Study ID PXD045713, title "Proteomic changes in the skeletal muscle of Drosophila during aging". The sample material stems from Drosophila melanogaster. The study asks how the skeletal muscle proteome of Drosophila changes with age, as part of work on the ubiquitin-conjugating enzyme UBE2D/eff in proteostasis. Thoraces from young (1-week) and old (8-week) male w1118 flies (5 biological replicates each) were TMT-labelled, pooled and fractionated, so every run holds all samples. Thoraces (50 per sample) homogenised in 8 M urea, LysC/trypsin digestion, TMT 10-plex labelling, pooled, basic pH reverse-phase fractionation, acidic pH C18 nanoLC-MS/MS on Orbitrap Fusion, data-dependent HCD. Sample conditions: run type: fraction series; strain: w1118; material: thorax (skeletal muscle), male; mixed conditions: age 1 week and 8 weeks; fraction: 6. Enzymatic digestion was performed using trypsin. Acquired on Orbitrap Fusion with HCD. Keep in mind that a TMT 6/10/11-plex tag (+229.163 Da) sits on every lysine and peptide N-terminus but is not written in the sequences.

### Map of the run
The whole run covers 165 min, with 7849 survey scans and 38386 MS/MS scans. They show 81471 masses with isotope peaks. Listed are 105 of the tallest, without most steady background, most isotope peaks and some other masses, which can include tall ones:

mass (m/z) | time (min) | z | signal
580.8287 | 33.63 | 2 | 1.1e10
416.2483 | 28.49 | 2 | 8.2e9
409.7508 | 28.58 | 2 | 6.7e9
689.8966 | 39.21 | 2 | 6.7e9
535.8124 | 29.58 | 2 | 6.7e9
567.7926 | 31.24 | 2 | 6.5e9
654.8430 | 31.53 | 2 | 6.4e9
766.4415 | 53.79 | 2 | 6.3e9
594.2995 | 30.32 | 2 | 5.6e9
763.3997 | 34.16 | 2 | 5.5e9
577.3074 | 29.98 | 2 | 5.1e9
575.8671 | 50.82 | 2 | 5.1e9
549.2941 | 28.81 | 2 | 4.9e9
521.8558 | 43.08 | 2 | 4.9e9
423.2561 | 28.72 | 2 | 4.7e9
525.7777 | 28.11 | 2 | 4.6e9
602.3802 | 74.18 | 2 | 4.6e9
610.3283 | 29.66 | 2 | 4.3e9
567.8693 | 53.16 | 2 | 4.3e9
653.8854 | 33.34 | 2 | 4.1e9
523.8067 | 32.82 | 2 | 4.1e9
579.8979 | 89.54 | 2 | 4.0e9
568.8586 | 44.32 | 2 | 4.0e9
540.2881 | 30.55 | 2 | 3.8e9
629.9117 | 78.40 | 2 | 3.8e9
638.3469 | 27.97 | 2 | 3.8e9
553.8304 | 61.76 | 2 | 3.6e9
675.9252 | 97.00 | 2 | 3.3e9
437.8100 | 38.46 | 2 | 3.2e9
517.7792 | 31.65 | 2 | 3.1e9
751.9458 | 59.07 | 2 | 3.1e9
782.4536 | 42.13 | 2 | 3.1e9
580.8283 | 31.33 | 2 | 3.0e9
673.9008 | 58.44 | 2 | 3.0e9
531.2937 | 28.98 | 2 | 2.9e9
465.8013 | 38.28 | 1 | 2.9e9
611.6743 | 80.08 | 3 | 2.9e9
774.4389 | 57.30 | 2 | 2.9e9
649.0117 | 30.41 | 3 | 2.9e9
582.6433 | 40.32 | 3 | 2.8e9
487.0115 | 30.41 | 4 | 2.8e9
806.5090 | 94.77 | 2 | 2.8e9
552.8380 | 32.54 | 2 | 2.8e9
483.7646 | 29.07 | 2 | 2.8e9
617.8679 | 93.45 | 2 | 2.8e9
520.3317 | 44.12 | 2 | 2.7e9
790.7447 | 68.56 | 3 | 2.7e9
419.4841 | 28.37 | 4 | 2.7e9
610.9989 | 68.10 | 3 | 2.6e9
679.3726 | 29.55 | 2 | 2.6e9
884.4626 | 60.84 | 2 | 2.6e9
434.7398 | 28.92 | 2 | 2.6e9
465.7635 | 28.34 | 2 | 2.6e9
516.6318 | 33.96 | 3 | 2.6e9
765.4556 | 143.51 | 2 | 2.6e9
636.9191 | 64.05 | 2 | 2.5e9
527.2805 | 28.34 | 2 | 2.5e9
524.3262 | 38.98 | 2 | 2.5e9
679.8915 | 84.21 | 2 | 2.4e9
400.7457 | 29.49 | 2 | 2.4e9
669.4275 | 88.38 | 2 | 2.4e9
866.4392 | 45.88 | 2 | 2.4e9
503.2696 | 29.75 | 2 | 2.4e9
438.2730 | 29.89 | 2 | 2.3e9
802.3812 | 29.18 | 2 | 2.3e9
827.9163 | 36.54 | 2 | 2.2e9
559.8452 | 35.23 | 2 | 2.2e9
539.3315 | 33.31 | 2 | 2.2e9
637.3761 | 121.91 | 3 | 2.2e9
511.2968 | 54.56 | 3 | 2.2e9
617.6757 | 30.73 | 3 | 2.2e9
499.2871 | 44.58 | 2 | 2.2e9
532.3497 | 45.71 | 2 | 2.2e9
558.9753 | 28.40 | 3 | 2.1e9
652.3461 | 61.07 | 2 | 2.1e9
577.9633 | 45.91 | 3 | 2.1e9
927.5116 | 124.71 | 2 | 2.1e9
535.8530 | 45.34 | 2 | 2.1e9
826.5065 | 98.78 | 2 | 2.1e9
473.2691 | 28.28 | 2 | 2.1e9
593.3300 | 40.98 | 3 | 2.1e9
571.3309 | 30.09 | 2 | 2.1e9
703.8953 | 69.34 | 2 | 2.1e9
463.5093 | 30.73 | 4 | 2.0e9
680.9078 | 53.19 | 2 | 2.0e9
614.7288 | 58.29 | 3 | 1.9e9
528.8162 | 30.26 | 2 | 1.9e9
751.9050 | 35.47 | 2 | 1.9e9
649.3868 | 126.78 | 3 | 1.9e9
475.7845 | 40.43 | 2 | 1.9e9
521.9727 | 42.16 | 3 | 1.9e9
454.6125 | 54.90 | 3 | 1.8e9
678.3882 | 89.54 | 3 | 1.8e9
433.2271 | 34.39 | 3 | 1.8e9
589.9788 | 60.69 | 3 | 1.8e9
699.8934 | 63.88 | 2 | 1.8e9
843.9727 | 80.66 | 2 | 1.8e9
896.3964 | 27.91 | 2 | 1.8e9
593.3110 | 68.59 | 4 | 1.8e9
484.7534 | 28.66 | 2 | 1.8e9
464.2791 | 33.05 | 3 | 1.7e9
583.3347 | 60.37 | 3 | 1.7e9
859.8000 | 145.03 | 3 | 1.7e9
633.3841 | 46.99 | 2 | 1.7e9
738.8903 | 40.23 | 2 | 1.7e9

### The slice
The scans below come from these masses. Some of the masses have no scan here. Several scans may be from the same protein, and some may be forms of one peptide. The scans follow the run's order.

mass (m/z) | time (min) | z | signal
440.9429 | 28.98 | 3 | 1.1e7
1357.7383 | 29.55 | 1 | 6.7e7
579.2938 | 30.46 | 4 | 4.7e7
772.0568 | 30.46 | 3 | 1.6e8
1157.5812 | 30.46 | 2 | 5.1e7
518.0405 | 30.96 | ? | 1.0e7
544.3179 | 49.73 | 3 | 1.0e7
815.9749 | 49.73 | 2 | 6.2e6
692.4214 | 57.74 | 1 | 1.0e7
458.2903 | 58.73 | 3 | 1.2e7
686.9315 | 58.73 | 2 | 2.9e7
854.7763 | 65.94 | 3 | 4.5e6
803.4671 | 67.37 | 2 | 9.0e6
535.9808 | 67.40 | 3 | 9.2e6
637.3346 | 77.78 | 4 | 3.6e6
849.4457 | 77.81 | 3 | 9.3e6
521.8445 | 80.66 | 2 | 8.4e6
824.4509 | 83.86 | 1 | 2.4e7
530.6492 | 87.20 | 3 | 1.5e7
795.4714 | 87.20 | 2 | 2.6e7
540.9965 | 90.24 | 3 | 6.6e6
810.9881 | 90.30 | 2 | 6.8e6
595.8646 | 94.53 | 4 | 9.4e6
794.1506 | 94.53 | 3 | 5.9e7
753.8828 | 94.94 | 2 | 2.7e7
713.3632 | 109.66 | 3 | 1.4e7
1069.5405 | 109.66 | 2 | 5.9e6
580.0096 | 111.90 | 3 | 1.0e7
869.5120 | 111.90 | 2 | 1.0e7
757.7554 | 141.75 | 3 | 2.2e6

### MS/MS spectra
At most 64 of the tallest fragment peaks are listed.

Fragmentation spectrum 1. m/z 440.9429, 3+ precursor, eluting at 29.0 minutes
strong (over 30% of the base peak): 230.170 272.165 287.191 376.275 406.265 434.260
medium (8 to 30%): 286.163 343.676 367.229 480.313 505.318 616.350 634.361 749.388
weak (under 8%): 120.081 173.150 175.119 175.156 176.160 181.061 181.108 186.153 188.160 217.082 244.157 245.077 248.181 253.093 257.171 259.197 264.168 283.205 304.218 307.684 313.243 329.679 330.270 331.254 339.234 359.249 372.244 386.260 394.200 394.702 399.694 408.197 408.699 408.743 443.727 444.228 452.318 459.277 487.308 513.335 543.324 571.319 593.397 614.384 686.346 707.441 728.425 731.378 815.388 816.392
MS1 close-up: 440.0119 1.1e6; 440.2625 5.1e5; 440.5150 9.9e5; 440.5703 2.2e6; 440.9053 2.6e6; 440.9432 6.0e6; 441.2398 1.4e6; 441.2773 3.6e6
Annotated peaks: 376.275 is y1 +K, 513.335 is y2 +H, 257.171 is y2(2+), 614.384 is y3 +T, 728.425 is y4 +N, 367.229 is b1 +H, 480.313 is b2 +L, 593.397 is b3 +I, 707.441 is b4 +N, 359.249 is y1-NH3, 339.234 is a1, 452.318 is a2, 230.170 is tag ion
Candidates, best first: {"HLINTHK": "90%"}
Probable co-eluting peptide: GFHDEEK (3+), giving 434.260 is b2, 505.318 is y2, 571.319 is b3, 634.361 is y3, 686.346 is b4, 749.388 is y4, 815.388 is b5

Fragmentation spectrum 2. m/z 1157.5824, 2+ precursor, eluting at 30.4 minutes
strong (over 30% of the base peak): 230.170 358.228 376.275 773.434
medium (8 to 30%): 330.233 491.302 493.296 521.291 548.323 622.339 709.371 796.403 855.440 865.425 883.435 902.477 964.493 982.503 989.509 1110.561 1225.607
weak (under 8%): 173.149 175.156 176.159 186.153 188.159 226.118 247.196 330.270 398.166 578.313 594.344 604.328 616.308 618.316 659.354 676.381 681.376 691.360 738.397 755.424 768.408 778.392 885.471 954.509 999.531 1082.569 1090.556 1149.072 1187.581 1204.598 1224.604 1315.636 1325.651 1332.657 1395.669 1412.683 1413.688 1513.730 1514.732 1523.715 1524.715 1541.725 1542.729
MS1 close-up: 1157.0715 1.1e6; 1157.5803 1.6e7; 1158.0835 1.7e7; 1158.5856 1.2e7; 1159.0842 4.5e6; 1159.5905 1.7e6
Annotated peaks: 376.275 is y1 +K, 491.302 is y2 +D, 548.323 is y3 +G, 676.381 is y4 +Q, 773.434 is y5 +P, 902.477 is y6 +E, 989.509 is y7 +S, 1090.556 is y8 +T, 1204.598 is y9 +N, 1332.657 is y10 +Q, 358.228 is b1 +Q, 521.291 is b2 +Y, 622.339 is b3 +T, 709.371 is b4 +S, 796.403 is b5 +S, 883.435 is b6 +S, 982.503 is b7 +V, 1110.561 is b8 +Q, 1224.604 is b9 +N, 1325.651 is b10 +T, 1412.683 is b11 +S, 1541.725 is b12 +E, 659.354 is y4-NH3, 755.424 is y5-H2O, 1187.581 is y9-NH3, 1315.636 is y10-NH3, 604.328 is b3-H2O, 691.360 is b4-H2O, 778.392 is b5-H2O, 865.425 is b6-H2O, 964.493 is b7-H2O, 1523.715 is b12-H2O, 330.233 is a1, 493.296 is a2, 594.344 is a3, 681.376 is a4, 768.408 is a5, 855.440 is a6, 954.509 is a7, 1082.569 is a8, 1513.730 is a12, 1149.072 is precursor-NH3(2+), 226.118 is internal-PQ, 398.166 is internal-PQGD, 230.170 is tag ion, 1225.607 is b9+i, 1413.688 is b11+i, 1514.732 is a12+i, 1524.715 is b12-H2O+i, 1542.729 is b12+i
Candidates, best first: {"QYTSSSVQNTSEPQGDK": "99%"}

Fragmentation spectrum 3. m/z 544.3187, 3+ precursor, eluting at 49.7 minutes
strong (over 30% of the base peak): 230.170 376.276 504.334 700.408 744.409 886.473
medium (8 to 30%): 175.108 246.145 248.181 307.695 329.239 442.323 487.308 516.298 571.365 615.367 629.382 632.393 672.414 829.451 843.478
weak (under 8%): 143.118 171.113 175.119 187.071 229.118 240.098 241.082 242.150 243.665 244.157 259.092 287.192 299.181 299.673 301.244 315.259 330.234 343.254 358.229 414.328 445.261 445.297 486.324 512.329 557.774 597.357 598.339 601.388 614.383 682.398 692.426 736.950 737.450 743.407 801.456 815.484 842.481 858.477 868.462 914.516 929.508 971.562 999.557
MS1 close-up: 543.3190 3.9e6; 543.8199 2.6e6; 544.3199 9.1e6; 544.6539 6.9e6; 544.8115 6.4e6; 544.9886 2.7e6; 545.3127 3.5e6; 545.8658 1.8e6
Annotated peaks: 376.276 is y1 +K, 504.334 is y2 +Q, 632.393 is y3 +Q, 329.239 is b1 +V, 442.323 is b2 +I, 571.365 is b3 +E, 700.408 is b4 +E, 829.451 is b5 +E, 886.473 is b6 +G, 999.557 is b7 +L, 486.324 is y2-H2O, 487.308 is y2-NH3, 244.157 is y2-NH3(2+), 614.383 is y3-H2O, 615.367 is y3-NH3, 914.516 is y6-NH3, 682.398 is b4-H2O, 868.462 is b6-H2O, 301.244 is a1, 414.328 is a2, 672.414 is a4, 801.456 is a5, 858.477 is a6, 971.562 is a7, 143.118 is internal-GL-CO, 171.113 is internal-GL, 187.071 is internal-EG, 241.082 is internal-EE-H2O, 242.150 is internal-LQ, 259.092 is internal-EE, 230.170 is tag ion
Candidates, best first: {"VIEEEGLQQK": "99%"}

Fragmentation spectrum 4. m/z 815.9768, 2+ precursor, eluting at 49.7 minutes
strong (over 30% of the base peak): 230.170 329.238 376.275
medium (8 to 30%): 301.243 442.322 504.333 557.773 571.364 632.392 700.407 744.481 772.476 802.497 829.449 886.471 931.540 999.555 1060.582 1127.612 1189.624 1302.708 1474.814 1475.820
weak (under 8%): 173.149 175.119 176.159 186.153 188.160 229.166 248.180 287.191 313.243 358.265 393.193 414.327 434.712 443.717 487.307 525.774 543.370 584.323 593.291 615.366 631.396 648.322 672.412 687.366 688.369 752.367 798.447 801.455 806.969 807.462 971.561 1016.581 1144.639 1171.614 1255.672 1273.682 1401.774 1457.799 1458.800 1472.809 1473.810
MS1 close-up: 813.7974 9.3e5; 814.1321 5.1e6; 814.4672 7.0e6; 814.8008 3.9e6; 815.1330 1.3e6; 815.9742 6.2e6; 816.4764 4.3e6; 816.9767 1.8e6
The same neutral mass as scan 3, in a different charge state and at about the same time. Shared peaks include scan 3's b3, b4, b5, b6, b7, y1, y2 and y3.
Annotated peaks: 376.275 is y1 +K, 504.333 is y2 +Q, 632.392 is y3 +Q, 802.497 is y5 +GL, 931.540 is y6 +E, 1060.582 is y7 +E, 1189.624 is y8 +E, 1302.708 is y9 +I, 329.238 is b1 +V, 442.322 is b2 +I, 571.364 is b3 +E, 700.407 is b4 +E, 829.449 is b5 +E, 886.471 is b6 +G, 999.555 is b7 +L, 1127.612 is b8 +Q, 1255.672 is b9 +Q, 358.265 is y1-H2O, 487.307 is y2-NH3, 615.366 is y3-NH3, 1171.614 is y8-H2O, 301.243 is a1, 414.327 is a2, 543.370 is a3, 672.412 is a4, 801.455 is a5, 971.561 is a7, 806.969 is precursor-H2O(2+), 807.462 is precursor-NH3(2+), 230.170 is tag ion
Candidates, best first: {"VIEEEGLQQK": "99%"}

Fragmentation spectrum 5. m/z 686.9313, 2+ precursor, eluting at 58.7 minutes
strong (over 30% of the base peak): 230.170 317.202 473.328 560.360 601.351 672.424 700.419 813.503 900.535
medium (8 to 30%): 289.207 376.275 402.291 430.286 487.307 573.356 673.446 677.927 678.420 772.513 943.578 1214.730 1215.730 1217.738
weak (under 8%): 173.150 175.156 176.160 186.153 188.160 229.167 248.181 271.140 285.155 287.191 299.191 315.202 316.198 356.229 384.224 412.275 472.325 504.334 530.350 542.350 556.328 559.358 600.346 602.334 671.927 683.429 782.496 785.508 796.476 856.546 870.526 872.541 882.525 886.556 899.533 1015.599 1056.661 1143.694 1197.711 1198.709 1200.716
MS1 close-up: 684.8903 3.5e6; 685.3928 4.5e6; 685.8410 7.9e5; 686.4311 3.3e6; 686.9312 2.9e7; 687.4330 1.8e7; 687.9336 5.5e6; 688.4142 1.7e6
Annotated peaks: 376.275 is y1 +K, 473.328 is y2 +P, 560.360 is y3 +S, 673.446 is y4 +I, 772.513 is y5 +V, 886.556 is y6 +N, 943.578 is y7 +G, 1056.661 is y8 +L, 317.202 is b1 +S, 430.286 is b2 +L, 487.307 is b3 +G, 601.351 is b4 +N, 700.419 is b5 +V, 813.503 is b6 +I, 900.535 is b7 +S, 542.350 is y3-H2O, 412.275 is b2-H2O, 796.476 is b6-NH3, 882.525 is b7-H2O, 289.207 is a1, 402.291 is a2, 573.356 is a4, 672.424 is a5, 785.508 is a6, 872.541 is a7, 677.927 is precursor-H2O(2+), 678.420 is precursor-NH3(2+), 271.140 is internal-GNV, 285.155 is internal-LGN, 384.224 is internal-LGNV, 230.170 is tag ion
Candidates, best first: {"SLGNVISPK": "99%"}

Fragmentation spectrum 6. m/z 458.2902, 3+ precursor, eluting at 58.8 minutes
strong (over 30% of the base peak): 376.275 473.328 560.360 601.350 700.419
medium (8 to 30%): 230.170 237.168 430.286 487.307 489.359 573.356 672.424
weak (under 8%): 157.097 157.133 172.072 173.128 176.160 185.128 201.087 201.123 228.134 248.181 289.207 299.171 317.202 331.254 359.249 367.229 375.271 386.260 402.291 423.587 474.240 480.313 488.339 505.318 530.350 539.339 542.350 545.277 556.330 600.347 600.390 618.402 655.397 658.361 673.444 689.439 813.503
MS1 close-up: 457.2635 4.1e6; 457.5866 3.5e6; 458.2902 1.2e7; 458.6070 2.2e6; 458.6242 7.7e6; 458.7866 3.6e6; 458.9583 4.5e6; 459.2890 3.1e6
Same neutral mass as scan 5, at another charge and at about the same time. Recurring here: that scan's b3, b4, b5, b6, y1, y2, y3 and y4.
Annotated peaks: 376.275 is y1 +K, 473.328 is y2 +P, 237.168 is y2(2+), 560.360 is y3 +S, 673.444 is y4 +I, 317.202 is b1 +S, 430.286 is b2 +L, 487.307 is b3 +G, 601.350 is b4 +N, 700.419 is b5 +V, 813.503 is b6 +I, 359.249 is y1-NH3, 542.350 is y3-H2O, 289.207 is a1, 402.291 is a2, 573.356 is a4, 672.424 is a5, 172.072 is internal-GN, 173.128 is internal-IS-CO, 201.123 is internal-IS, 230.170 is tag ion
Candidates, best first: {"SLGNVISPK": "99%"}

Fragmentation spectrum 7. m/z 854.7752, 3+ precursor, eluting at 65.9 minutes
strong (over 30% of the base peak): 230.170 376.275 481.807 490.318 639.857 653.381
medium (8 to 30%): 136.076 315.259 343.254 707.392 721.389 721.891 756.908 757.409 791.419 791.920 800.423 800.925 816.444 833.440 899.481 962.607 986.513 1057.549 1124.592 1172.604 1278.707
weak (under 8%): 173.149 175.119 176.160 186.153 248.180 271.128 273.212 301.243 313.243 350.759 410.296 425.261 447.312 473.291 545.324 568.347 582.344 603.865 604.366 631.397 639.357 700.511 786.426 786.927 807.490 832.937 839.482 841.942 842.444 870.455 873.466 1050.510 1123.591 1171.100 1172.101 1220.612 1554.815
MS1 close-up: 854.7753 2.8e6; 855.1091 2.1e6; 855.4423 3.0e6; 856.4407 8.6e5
Annotated peaks: 376.275 is y1 +K, 490.318 is y2 +N, 653.381 is y3 +Y, 816.444 is y4 +Y, 1050.510 is y6 +SM(+15.99), 343.254 is b1 +I, 700.511 is b2 +K, 350.759 is b2(2+), 962.607 is b4 +FD, 481.807 is b4(2+), 582.344 is b6(2+) +SN, 1278.707 is b7 +D, 639.857 is b7(2+), 721.389 is b8(2+) +Y, 756.908 is b9(2+) +A, 800.423 is b10(2+) +S, 473.291 is y2-NH3, 899.481 is y5-CH4SO, 986.513 is y6-CH4SO, 1057.549 is y7-CH4SO, 1220.612 is y8-CH4SO, 791.419 is b10-H2O(2+), 315.259 is a1, 833.440 is precursor-CH4SO(3+), 707.392 is internal-KFDS, 136.076 is Imm-Y, 230.170 is tag ion, 721.891 is b8(2+)+i, 757.409 is b9(2+)+i, 791.920 is b10-H2O(2+)+i, 800.925 is b10(2+)+i
Candidates, best first: {"IKFDSNDYASM(+15.99)YYNK": "99%"}

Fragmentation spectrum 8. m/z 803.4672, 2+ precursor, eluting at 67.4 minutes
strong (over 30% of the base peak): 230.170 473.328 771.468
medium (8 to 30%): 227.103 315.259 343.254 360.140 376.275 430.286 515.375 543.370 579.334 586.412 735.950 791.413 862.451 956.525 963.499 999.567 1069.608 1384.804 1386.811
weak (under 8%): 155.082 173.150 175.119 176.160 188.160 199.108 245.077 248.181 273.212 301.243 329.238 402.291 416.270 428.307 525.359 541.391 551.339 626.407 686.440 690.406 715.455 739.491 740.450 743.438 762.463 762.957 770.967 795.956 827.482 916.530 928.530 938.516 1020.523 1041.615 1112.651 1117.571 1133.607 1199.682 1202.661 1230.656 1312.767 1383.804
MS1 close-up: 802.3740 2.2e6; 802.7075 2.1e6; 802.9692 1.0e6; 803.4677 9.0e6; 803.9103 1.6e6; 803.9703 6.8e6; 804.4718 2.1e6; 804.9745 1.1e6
Annotated peaks: 376.275 is y1 +K, 473.328 is y2 +P, 586.412 is y3 +L, 715.455 is y4 +E, 916.530 is y6 +NS, 343.254 is b1 +L, 430.286 is b2 +S, 543.370 is b3 +I, 690.406 is b4 +M(+15.99), 1020.523 is b7 +NSE, 1133.607 is b8 +L, 1230.656 is b9 +P, 999.567 is y7-CH4SO, 1112.651 is y8-CH4SO, 1199.682 is y9-CH4SO, 525.359 is b3-H2O, 626.407 is b4-CH4SO, 740.450 is b5-CH4SO, 827.482 is b6-CH4SO, 956.525 is b7-CH4SO, 1069.608 is b8-CH4SO, 315.259 is a1, 402.291 is a2, 515.375 is a3, 1202.661 is a9, 771.468 is precursor-CH4SO(2+), 230.170 is tag ion
Candidates, best first: {"LSIM(+15.99)NSELPK": "99%"}

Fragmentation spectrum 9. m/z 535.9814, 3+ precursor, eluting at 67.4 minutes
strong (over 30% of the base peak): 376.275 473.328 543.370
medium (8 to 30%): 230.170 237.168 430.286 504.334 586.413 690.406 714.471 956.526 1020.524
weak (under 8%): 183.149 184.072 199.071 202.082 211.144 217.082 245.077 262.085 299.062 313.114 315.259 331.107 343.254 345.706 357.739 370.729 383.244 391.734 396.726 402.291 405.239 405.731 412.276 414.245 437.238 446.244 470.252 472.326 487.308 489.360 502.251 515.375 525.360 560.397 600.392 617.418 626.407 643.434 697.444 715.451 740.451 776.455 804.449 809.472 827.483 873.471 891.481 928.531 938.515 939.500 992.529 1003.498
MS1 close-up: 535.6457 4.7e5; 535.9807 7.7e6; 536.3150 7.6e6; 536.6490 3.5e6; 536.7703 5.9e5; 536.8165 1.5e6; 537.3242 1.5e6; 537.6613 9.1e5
Same neutral mass as scan 8, in a different charge state and at about the same time. Recurring here: that scan's b2, b3, b4, b7, y1, y2, y3 and y4.
Annotated peaks: 376.275 is y1 +K, 473.328 is y2 +P, 237.168 is y2(2+), 586.413 is y3 +L, 715.451 is y4 +E, 343.254 is b1 +L, 430.286 is b2 +S, 543.370 is b3 +I, 690.406 is b4 +M(+15.99), 804.449 is b5 +N, 891.481 is b6 +S, 1020.524 is b7 +E, 697.444 is y4-H2O, 412.276 is b2-H2O, 525.360 is b3-H2O, 626.407 is b4-CH4SO, 740.451 is b5-CH4SO, 827.483 is b6-CH4SO, 873.471 is b6-H2O, 956.526 is b7-CH4SO, 1003.498 is b7-NH3, 315.259 is a1, 402.291 is a2, 515.375 is a3, 776.455 is a5, 992.529 is a7, 183.149 is internal-LP-CO, 184.072 is internal-NS-H2O, 199.071 is internal-SE-H2O, 202.082 is internal-NS, 211.144 is internal-LP, 217.082 is internal-SE, 262.085 is internal-M(+15.99)N, 230.170 is tag ion
Candidates, best first: {"LSIM(+15.99)NSELPK": "99%"}

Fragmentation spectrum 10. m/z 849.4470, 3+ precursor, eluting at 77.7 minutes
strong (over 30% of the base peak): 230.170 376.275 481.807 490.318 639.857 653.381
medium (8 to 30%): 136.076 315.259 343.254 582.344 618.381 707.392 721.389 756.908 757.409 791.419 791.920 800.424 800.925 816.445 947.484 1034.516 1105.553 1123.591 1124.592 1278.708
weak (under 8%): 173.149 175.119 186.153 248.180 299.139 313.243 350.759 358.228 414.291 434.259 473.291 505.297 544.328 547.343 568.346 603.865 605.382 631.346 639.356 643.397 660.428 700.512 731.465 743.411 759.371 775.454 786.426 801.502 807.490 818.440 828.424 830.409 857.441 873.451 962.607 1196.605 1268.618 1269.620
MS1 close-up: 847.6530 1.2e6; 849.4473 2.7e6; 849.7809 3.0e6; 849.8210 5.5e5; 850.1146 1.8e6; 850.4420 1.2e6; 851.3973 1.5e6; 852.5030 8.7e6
Against scan 7, this peptide measures about 15.98 Da lighter. Recurring here: scan 7's b7(2+), b8(2+), b9(2+), b10(2+), y1, y2, y3 and y4. Moved by the same mass: that scan's y6 to 1034.516.
Annotated peaks: 376.275 is y1 +K, 490.318 is y2 +N, 653.381 is y3 +Y, 816.445 is y4 +Y, 947.484 is y5 +M, 1034.516 is y6 +S, 1105.553 is y7 +A, 1268.618 is y8 +Y, 343.254 is b1 +I, 700.512 is b2 +K, 350.759 is b2(2+), 962.607 is b4 +FD, 481.807 is b4(2+), 582.344 is b6(2+) +SN, 1278.708 is b7 +D, 639.857 is b7(2+), 721.389 is b8(2+) +Y, 756.908 is b9(2+) +A, 800.424 is b10(2+) +S, 473.291 is y2-NH3, 631.346 is b7-NH3(2+), 791.419 is b10-H2O(2+), 315.259 is a1, 707.392 is internal-KFDS, 136.076 is Imm-Y, 230.170 is tag ion, 757.409 is b9(2+)+i, 791.920 is b10-H2O(2+)+i, 800.925 is b10(2+)+i, 1269.620 is y8+i
Candidates, best first: {"IKFDSNDYASMYYNK": "99%"}

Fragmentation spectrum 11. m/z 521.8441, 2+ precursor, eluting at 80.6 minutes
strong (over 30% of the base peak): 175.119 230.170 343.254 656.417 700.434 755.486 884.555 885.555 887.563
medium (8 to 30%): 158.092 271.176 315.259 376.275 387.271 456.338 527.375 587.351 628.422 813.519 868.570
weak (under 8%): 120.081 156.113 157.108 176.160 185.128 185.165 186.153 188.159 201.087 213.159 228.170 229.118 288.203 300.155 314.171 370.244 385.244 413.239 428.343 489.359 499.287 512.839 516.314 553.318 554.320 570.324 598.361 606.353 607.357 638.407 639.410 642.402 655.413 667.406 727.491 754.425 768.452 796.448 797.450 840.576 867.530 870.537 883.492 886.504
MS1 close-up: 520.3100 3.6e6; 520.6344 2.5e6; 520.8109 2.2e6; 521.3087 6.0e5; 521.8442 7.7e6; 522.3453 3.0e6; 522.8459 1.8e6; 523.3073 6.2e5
Annotated peaks: 175.119 is y1 +R, 288.203 is y2 +L, 387.271 is y3 +V, 516.314 is y4 +E, 587.351 is y5 +A, 700.434 is y6 +I, 343.254 is b1 +I, 456.338 is b2 +I, 527.375 is b3 +A, 656.417 is b4 +E, 755.486 is b5 +V, 868.570 is b6 +L, 157.108 is y1-H2O, 158.092 is y1-NH3, 271.176 is y2-NH3, 370.244 is y3-NH3, 499.287 is y4-NH3, 570.324 is y5-NH3, 638.407 is b4-H2O, 315.259 is a1, 428.343 is a2, 628.422 is a4, 727.491 is a5, 840.576 is a6, 512.839 is precursor-H2O(2+), 185.128 is internal-IA, 185.165 is internal-VL-CO, 201.087 is internal-AE, 213.159 is internal-VL, 229.118 is internal-EV, 300.155 is internal-AEV, 314.171 is internal-IAE, 413.239 is internal-IAEV, 230.170 is tag ion
Candidates, best first: {"IIAEVLR": "99%"}

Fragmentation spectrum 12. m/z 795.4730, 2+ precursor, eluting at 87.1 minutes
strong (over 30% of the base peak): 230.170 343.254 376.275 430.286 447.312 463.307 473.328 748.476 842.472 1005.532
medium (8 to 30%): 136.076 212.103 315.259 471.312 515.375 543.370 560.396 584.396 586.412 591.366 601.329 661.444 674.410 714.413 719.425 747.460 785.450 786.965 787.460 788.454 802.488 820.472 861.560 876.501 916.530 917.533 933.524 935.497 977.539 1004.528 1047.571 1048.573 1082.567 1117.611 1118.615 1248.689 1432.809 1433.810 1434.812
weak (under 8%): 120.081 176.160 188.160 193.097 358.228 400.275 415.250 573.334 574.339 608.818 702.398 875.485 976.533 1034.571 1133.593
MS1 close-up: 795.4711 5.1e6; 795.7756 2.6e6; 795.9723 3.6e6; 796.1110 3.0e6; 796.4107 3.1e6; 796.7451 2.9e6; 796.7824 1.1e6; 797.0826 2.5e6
Against scan 8, this peptide measures about 15.99 Da lighter. Recurring here: that scan's b1, b2, b3, y1, y2, y3 and y6. Shifted by that mass: that scan's b4 to 674.410, b7 to 1004.528, b8 to 1117.611.
Annotated peaks: 376.275 is y1 +K, 473.328 is y2 +P, 586.412 is y3 +L, 802.488 is y5 +SE, 916.530 is y6 +N, 1047.571 is y7 +M, 343.254 is b1 +L, 430.286 is b2 +S, 543.370 is b3 +I, 674.410 is b4 +M, 788.454 is b5 +N, 875.485 is b6 +S, 1004.528 is b7 +E, 1117.611 is b8 +L, 315.259 is a1, 515.375 is a3, 976.533 is a7, 230.170 is tag ion, 917.533 is y6+i, 1048.573 is y7+i, 1118.615 is b8+i
Candidates, best first: {"LSIMNSELPK": "99%"}
Probable co-eluting peptide: IGAIYEGTTNM(+15.99)QLSTIAK (3+), giving 400.275 is b2, 447.312 is y2, 471.312 is b3, 560.396 is y3, 584.396 is b4, 661.444 is y4, 747.460 is b5, 748.476 is y5, 861.560 is y6, 876.501 is b6, 933.524 is b7, 1034.571 is b8

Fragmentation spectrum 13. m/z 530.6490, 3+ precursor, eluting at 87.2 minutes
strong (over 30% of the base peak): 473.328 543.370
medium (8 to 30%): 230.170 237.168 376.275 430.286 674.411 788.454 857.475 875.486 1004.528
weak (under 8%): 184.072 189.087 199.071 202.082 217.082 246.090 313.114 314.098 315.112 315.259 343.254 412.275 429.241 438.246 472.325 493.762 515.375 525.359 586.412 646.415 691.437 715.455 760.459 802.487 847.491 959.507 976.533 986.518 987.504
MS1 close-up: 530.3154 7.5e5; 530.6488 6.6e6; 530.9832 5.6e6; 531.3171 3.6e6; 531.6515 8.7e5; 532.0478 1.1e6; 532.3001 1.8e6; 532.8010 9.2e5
The same neutral mass as scan 12, in a different charge state and at about the same time. The peaks in common include scan 12's b4, b5, b6, b7, y1, y2, y3 and y5.
Annotated peaks: 376.275 is y1 +K, 473.328 is y2 +P, 237.168 is y2(2+), 586.412 is y3 +L, 715.455 is y4 +E, 802.487 is y5 +S, 343.254 is b1 +L, 430.286 is b2 +S, 543.370 is b3 +I, 674.411 is b4 +M, 788.454 is b5 +N, 875.486 is b6 +S, 1004.528 is b7 +E, 412.275 is b2-H2O, 525.359 is b3-H2O, 857.475 is b6-H2O, 986.518 is b7-H2O, 987.504 is b7-NH3, 315.259 is a1, 515.375 is a3, 646.415 is a4, 760.459 is a5, 847.491 is a6, 976.533 is a7, 184.072 is internal-NS-H2O, 189.087 is internal-SE-CO, 199.071 is internal-SE-H2O, 202.082 is internal-NS, 217.082 is internal-SE, 246.090 is internal-MN, 230.170 is tag ion
Candidates, best first: {"LSIMNSELPK": "99%"}

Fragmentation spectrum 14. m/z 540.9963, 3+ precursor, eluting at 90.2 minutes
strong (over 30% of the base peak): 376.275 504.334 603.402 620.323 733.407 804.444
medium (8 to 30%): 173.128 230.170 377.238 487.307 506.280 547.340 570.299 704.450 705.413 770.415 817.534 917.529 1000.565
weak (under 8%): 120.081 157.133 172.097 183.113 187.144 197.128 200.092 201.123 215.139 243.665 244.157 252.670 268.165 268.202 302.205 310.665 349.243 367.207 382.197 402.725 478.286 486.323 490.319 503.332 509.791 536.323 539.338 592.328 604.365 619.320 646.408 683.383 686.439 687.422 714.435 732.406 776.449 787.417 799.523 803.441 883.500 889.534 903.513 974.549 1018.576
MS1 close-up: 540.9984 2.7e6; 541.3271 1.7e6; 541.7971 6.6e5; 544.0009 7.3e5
Annotated peaks: 376.275 is y1 +K, 504.334 is y2 +Q, 252.670 is y2(2+), 603.402 is y3 +V, 302.205 is y3(2+), 704.450 is y4 +T, 817.534 is y5 +L, 377.238 is b1 +F, 506.280 is b2 +E, 620.323 is b3 +N, 733.407 is b4 +L, 804.444 is b5 +A, 917.529 is b6 +L, 1018.576 is b7 +T, 486.323 is y2-H2O, 487.307 is y2-NH3, 244.157 is y2-NH3(2+), 686.439 is y4-H2O, 687.422 is y4-NH3, 799.523 is y5-H2O, 787.417 is b5-NH3, 1000.565 is b7-H2O, 349.243 is a1, 478.286 is a2, 592.328 is a3, 705.413 is a4, 776.449 is a5, 889.534 is a6, 173.128 is internal-TV-CO, 183.113 is internal-TV-H2O, 187.144 is internal-LT-CO, 197.128 is internal-LT-H2O, 201.123 is internal-TV, 215.139 is internal-LT, 120.081 is Imm-F, 230.170 is tag ion
Candidates, best first: {"FENLALTVQK": "99%"}

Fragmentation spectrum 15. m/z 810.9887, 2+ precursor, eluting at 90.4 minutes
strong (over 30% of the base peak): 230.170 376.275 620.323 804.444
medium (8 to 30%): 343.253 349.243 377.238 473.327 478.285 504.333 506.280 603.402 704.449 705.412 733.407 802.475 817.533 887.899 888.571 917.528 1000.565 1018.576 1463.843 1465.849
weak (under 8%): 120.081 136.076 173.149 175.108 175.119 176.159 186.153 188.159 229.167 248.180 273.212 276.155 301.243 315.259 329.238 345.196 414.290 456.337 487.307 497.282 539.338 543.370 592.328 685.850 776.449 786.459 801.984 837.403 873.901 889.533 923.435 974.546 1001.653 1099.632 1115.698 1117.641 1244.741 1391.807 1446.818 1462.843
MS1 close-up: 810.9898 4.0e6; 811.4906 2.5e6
The same neutral mass as scan 14, at another charge and at about the same time. Shared peaks include that scan's b5, b6, b7, y1, y2, y3, y4 and y5.
Annotated peaks: 376.275 is y1 +K, 504.333 is y2 +Q, 603.402 is y3 +V, 704.449 is y4 +T, 817.533 is y5 +L, 888.571 is y6 +A, 1001.653 is y7 +L, 1115.698 is y8 +N, 1244.741 is y9 +E, 377.238 is b1 +F, 506.280 is b2 +E, 620.323 is b3 +N, 733.407 is b4 +L, 804.444 is b5 +A, 917.528 is b6 +L, 1018.576 is b7 +T, 1117.641 is b8 +V, 487.307 is y2-NH3, 1000.565 is b7-H2O, 1099.632 is b8-H2O, 349.243 is a1, 478.285 is a2, 592.328 is a3, 705.412 is a4, 776.449 is a5, 889.533 is a6, 801.984 is precursor-H2O(2+), 802.475 is precursor-NH3(2+), 120.081 is Imm-F, 230.170 is tag ion
Candidates, best first: {"FENLALTVQK": "99%"}

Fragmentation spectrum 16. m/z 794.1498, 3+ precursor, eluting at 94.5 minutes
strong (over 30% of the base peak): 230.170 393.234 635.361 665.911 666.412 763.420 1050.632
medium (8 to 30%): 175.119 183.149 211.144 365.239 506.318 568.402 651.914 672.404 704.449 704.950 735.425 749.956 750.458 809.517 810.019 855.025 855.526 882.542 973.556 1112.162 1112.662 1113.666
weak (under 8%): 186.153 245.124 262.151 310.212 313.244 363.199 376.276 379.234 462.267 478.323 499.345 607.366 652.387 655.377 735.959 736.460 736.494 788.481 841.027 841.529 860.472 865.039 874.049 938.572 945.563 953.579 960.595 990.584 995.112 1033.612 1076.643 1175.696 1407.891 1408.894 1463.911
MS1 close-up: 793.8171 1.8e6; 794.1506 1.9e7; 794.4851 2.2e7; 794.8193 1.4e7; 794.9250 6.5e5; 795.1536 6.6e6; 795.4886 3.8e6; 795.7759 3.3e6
Annotated peaks: 175.119 is y1 +R, 262.151 is y2 +S, 363.199 is y3 +T, 462.267 is y4 +V, 672.404 is y6 +PI, 882.542 is y8 +PL, 953.579 is y9 +A, 1050.632 is y10 +P, 1407.891 is y11 +K, 704.449 is y11(2+), 809.517 is y13(2+) +PI, 393.234 is b1 +Y, 506.318 is b2 +I, 635.361 is b3 +E, 763.420 is b4 +Q, 860.472 is b5 +P, 973.556 is b6 +I, 665.911 is b7(2+) +K, 749.956 is b9(2+) +PA, 855.025 is b11(2+) +PL, 245.124 is y2-NH3, 655.377 is y6-NH3, 1033.612 is y10-NH3, 865.039 is y14-NH3(2+), 365.239 is a1, 478.323 is a2, 607.366 is a3, 735.425 is a4, 945.563 is a6, 788.481 is precursor-NH3(3+), 183.149 is internal-PI-CO, 211.144 is internal-PI, 310.212 is internal-PIV, 379.234 is internal-PAPL, 568.402 is internal-PIK, 736.494 is internal-PIKPA, 230.170 is tag ion, 666.412 is b7(2+)+i, 704.950 is y11(2+)+i, 750.458 is b9(2+)+i, 810.019 is y13(2+)+i, 855.526 is b11(2+)+i, 1408.894 is y11+i
Candidates, best first: {"YIEQPIKPAPLPIVTSR": "99%"}

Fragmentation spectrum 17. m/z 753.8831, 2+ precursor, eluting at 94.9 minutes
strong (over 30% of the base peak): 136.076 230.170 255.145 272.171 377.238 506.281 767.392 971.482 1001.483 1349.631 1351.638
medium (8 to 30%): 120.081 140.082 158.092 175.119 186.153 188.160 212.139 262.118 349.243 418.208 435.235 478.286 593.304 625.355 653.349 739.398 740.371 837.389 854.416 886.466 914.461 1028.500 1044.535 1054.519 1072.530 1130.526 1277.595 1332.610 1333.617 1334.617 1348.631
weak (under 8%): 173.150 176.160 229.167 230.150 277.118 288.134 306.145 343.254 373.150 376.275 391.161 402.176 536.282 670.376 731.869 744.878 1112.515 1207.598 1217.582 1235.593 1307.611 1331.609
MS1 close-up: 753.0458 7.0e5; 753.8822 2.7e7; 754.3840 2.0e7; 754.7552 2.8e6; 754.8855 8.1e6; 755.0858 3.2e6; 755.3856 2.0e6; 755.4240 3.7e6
Annotated peaks: 175.119 is y1 +R, 272.171 is y2 +P, 435.235 is y3 +Y, 536.282 is y4 +T, 593.304 is y5 +G, 740.371 is y6 +F, 854.416 is y7 +N, 1001.483 is y8 +F, 1130.526 is y9 +E, 377.238 is b1 +F, 506.281 is b2 +E, 653.349 is b3 +F, 767.392 is b4 +N, 914.461 is b5 +F, 971.482 is b6 +G, 1072.530 is b7 +T, 1235.593 is b8 +Y, 158.092 is y1-NH3, 255.145 is y2-NH3, 418.208 is y3-NH3, 837.389 is y7-NH3, 1112.515 is y9-H2O, 1054.519 is b7-H2O, 1217.582 is b8-H2O, 349.243 is a1, 478.286 is a2, 625.355 is a3, 739.398 is a4, 886.466 is a5, 1044.535 is a7, 1207.598 is a8, 744.878 is precursor-H2O(2+), 262.118 is internal-FN, 277.118 is internal-EF, 288.134 is internal-FGT-H2O, 306.145 is internal-FGT, 373.150 is internal-EFN-H2O, 391.161 is internal-EFN, 120.081 is Imm-F, 136.076 is Imm-Y, 230.170 is tag ion
Candidates, best first: {"FEFNFGTYPR": "99%"}

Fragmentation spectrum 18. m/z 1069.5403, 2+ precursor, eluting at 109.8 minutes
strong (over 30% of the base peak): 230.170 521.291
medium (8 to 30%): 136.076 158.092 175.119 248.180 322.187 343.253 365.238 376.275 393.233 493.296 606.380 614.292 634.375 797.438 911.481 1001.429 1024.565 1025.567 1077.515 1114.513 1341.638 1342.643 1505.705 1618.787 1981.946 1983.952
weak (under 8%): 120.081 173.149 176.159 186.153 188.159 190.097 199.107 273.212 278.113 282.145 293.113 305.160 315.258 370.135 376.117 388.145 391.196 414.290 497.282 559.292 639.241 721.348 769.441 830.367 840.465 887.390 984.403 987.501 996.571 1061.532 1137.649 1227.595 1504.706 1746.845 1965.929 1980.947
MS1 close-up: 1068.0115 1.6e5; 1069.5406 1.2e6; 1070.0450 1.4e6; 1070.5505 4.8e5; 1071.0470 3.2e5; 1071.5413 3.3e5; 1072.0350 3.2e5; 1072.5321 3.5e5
Annotated peaks: 175.119 is y1 +R, 322.187 is y2 +F, 614.292 is y4 +YE, 830.367 is y6 +SE, 887.390 is y7 +G, 1001.429 is y8 +N, 1114.513 is y9 +I, 1227.595 is y10 +L, 1341.638 is y11 +N, 1504.706 is y12 +Y, 393.233 is b1 +Y, 521.291 is b2 +Q, 634.375 is b3 +L, 797.438 is b4 +Y, 911.481 is b5 +N, 1024.565 is b6 +L, 1137.649 is b7 +I, 158.092 is y1-NH3, 305.160 is y2-NH3, 984.403 is y8-NH3, 365.238 is a1, 493.296 is a2, 606.380 is a3, 769.441 is a4, 996.571 is a6, 278.113 is internal-YN, 293.113 is internal-EY, 388.145 is internal-NGSE, 391.196 is internal-LYN, 120.081 is Imm-F, 136.076 is Imm-Y, 230.170 is tag ion, 1025.567 is b6+i, 1342.643 is y11+i
Candidates, best first: {"YQLYNLINGSEYEFR": "99%"}

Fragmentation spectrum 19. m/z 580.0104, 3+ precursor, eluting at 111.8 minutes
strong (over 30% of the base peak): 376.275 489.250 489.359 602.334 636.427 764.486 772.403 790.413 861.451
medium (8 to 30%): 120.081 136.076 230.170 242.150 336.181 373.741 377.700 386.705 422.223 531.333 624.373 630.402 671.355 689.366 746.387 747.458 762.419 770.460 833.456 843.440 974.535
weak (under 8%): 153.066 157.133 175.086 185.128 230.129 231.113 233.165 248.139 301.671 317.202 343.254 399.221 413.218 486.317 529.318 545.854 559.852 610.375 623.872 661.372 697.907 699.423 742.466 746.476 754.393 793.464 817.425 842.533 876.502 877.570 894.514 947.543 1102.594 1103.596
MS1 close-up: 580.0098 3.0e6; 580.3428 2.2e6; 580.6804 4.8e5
Annotated peaks: 376.275 is y1 +K, 489.359 is y2 +L, 636.427 is y3 +F, 764.486 is y4 +Q, 877.570 is y5 +L, 317.202 is b1 +S, 489.250 is b3 +GD, 602.334 is b4 +I, 689.366 is b5 +S, 790.413 is b6 +T, 861.451 is b7 +A, 974.535 is b8 +L, 1102.594 is b9 +Q, 746.476 is y4-H2O, 747.458 is y4-NH3, 671.355 is b5-H2O, 772.403 is b6-H2O, 843.440 is b7-H2O, 661.372 is a5, 762.419 is a6, 833.456 is a7, 157.133 is internal-AL-CO, 185.128 is internal-AL, 242.150 is internal-LQ, 120.081 is Imm-F, 230.170 is tag ion
Candidates, best first: {"SGDISTALQFLK": "99%"}

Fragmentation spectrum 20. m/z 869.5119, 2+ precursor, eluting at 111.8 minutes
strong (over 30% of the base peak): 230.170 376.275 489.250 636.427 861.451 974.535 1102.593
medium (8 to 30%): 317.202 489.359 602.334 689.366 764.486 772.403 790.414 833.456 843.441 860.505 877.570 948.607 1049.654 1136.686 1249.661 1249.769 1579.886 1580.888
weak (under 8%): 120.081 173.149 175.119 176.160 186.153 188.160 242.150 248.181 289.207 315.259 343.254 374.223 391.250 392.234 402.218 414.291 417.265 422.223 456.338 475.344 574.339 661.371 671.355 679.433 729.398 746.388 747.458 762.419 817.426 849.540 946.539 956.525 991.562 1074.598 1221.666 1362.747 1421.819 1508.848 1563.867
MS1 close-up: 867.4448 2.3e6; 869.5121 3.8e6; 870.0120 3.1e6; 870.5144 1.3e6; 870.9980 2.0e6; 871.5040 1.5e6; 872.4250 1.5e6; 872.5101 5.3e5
The same neutral mass as scan 19, in a different charge state and at about the same time. The peaks in common include scan 19's b7, b8, b9, y1, y2, y3, y4 and y5.
Annotated peaks: 376.275 is y1 +K, 489.359 is y2 +L, 636.427 is y3 +F, 764.486 is y4 +Q, 877.570 is y5 +L, 948.607 is y6 +A, 1049.654 is y7 +T, 1136.686 is y8 +S, 1249.769 is y9 +I, 1421.819 is y11 +GD, 317.202 is b1 +S, 374.223 is b2 +G, 489.250 is b3 +D, 602.334 is b4 +I, 689.366 is b5 +S, 790.414 is b6 +T, 861.451 is b7 +A, 974.535 is b8 +L, 1102.593 is b9 +Q, 1249.661 is b10 +F, 1362.747 is b11 +L, 747.458 is y4-NH3, 671.355 is b5-H2O, 772.403 is b6-H2O, 843.441 is b7-H2O, 956.525 is b8-H2O, 289.207 is a1, 574.339 is a4, 661.371 is a5, 762.419 is a6, 833.456 is a7, 946.539 is a8, 1074.598 is a9, 1221.666 is a10, 860.505 is precursor-H2O(2+), 242.150 is internal-LQ, 120.081 is Imm-F, 230.170 is tag ion
Candidates, best first: {"SGDISTALQFLK": "99%"}

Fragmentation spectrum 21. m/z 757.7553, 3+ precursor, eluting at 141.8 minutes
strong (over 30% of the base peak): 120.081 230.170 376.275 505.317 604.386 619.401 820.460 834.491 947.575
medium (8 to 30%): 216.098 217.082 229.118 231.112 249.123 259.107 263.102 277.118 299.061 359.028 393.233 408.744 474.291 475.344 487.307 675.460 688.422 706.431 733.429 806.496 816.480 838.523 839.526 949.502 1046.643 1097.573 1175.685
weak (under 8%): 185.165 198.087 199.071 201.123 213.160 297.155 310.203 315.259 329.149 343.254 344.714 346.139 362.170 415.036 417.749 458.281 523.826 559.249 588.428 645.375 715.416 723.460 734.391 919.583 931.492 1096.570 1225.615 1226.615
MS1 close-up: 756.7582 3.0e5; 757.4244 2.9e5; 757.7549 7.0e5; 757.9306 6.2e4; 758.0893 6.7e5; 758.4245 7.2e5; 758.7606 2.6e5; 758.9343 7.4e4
Annotated peaks: 376.275 is y1 +K, 505.317 is y2 +E, 604.386 is y3 +V, 733.429 is y4 +E, 820.460 is y5 +S, 949.502 is y6 +E, 1096.570 is y7 +F, 1225.615 is y8 +E, 393.233 is b1 +Y, 619.401 is b3 +LL, 706.431 is b4 +S, 834.491 is b5 +Q, 947.575 is b6 +L, 1046.643 is b7 +V, 1175.685 is b8 +E, 487.307 is y2-H2O, 715.416 is y4-H2O, 931.492 is y6-H2O, 688.422 is b4-H2O, 816.480 is b5-H2O, 806.496 is a5, 919.583 is a6, 185.165 is internal-LV-CO, 198.087 is internal-SQ-H2O, 199.071 is internal-ES-H2O, 201.123 is internal-LS, 213.160 is internal-LV, 216.098 is internal-SQ, 217.082 is internal-ES, 229.118 is internal-VE, 249.123 is internal-EF-CO, 259.107 is internal-EF-H2O, 277.118 is internal-EF, 120.081 is Imm-F, 230.170 is tag ion, 1226.615 is y8+i
Candidates, best first: {"YLLSQLVEFESEVEK": "99%"}

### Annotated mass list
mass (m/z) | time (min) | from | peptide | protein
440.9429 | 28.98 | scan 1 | HLINTHK | Cp190
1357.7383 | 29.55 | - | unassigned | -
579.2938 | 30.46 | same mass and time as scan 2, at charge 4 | QYTSSSVQNTSEPQGDK | Bent, isoform F (D1YSG0)
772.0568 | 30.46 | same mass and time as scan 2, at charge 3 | QYTSSSVQNTSEPQGDK | Bent, isoform F (D1YSG0)
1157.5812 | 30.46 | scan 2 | QYTSSSVQNTSEPQGDK | Bent, isoform F (D1YSG0)
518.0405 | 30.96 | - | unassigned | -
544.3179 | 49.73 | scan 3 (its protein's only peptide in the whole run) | VIEEEGLQQK | CG8745 (rests on one peptide)
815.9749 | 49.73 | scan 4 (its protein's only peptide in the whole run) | VIEEEGLQQK | CG8745 (rests on one peptide)
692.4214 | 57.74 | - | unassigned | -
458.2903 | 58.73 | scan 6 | SLGNVISPK | isoleucine--tRNA ligase (C4XVL0)
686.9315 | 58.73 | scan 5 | SLGNVISPK | isoleucine--tRNA ligase (C4XVL0)
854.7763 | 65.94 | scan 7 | IKFDSNDYASM(+15.99)YYNK | Bent, isoform F (D1YSG0)
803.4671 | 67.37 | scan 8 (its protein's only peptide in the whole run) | LSIM(+15.99)NSELPK | RH63159p (F2FBA4) (rests on one peptide)
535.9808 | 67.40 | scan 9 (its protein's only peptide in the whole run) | LSIM(+15.99)NSELPK | RH63159p (F2FBA4) (rests on one peptide)
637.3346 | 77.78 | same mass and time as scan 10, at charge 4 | IKFDSNDYASMYYNK | Bent, isoform F (D1YSG0)
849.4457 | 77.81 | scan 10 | IKFDSNDYASMYYNK | Bent, isoform F (D1YSG0)
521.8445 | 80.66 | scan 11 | IIAEVLR | Cp190
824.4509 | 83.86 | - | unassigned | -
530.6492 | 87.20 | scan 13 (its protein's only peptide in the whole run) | LSIMNSELPK | RH63159p (F2FBA4) (rests on one peptide)
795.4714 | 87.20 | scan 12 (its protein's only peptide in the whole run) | LSIMNSELPK | RH63159p (F2FBA4) (rests on one peptide)
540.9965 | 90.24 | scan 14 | FENLALTVQK | l(2)gd1
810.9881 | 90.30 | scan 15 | FENLALTVQK | l(2)gd1
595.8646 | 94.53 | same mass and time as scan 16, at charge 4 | YIEQPIKPAPLPIVTSR | Bent, isoform F (D1YSG0)
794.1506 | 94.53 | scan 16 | YIEQPIKPAPLPIVTSR | Bent, isoform F (D1YSG0)
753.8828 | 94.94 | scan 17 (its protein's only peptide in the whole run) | FEFNFGTYPR | Uncharacterized protein, isoform H (M9NFP8) (rests on one peptide)
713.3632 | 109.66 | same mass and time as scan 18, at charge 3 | YQLYNLINGSEYEFR | Bent, isoform F (D1YSG0)
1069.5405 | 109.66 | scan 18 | YQLYNLINGSEYEFR | Bent, isoform F (D1YSG0)
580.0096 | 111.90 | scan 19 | SGDISTALQFLK | l(2)gd1
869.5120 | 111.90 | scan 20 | SGDISTALQFLK | l(2)gd1
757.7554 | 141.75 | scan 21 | YLLSQLVEFESEVEK | isoleucine--tRNA ligase (C4XVL0)

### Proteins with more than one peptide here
- Scans 1 and 11: 2 peptides of Centrosome-associated zinc finger protein Cp190 (Cp190, Q24478). These scans cover residues 341-347 and 493-499 of its 1096 residues.
- Scans 2, 7, 10, 16 and 18: 4 peptides of Bent, isoform F (bt, D1YSG0). These scans cover residues 6903-6917, 7109-7123 and 8549-8582 of its 8933 residues.
- Scans 5, 6 and 21: 2 peptides of isoleucine--tRNA ligase (CG5414-RA, C4XVL0). These scans cover residues 638-646 and 720-734 of its 946 residues.
- Scans 14, 15, 19 and 20: 2 peptides of Coiled-coil and C2 domain-containing protein 1-like (l(2)gd1, Q9VKJ9). These scans cover residues 280-291 and 618-627 of its 816 residues.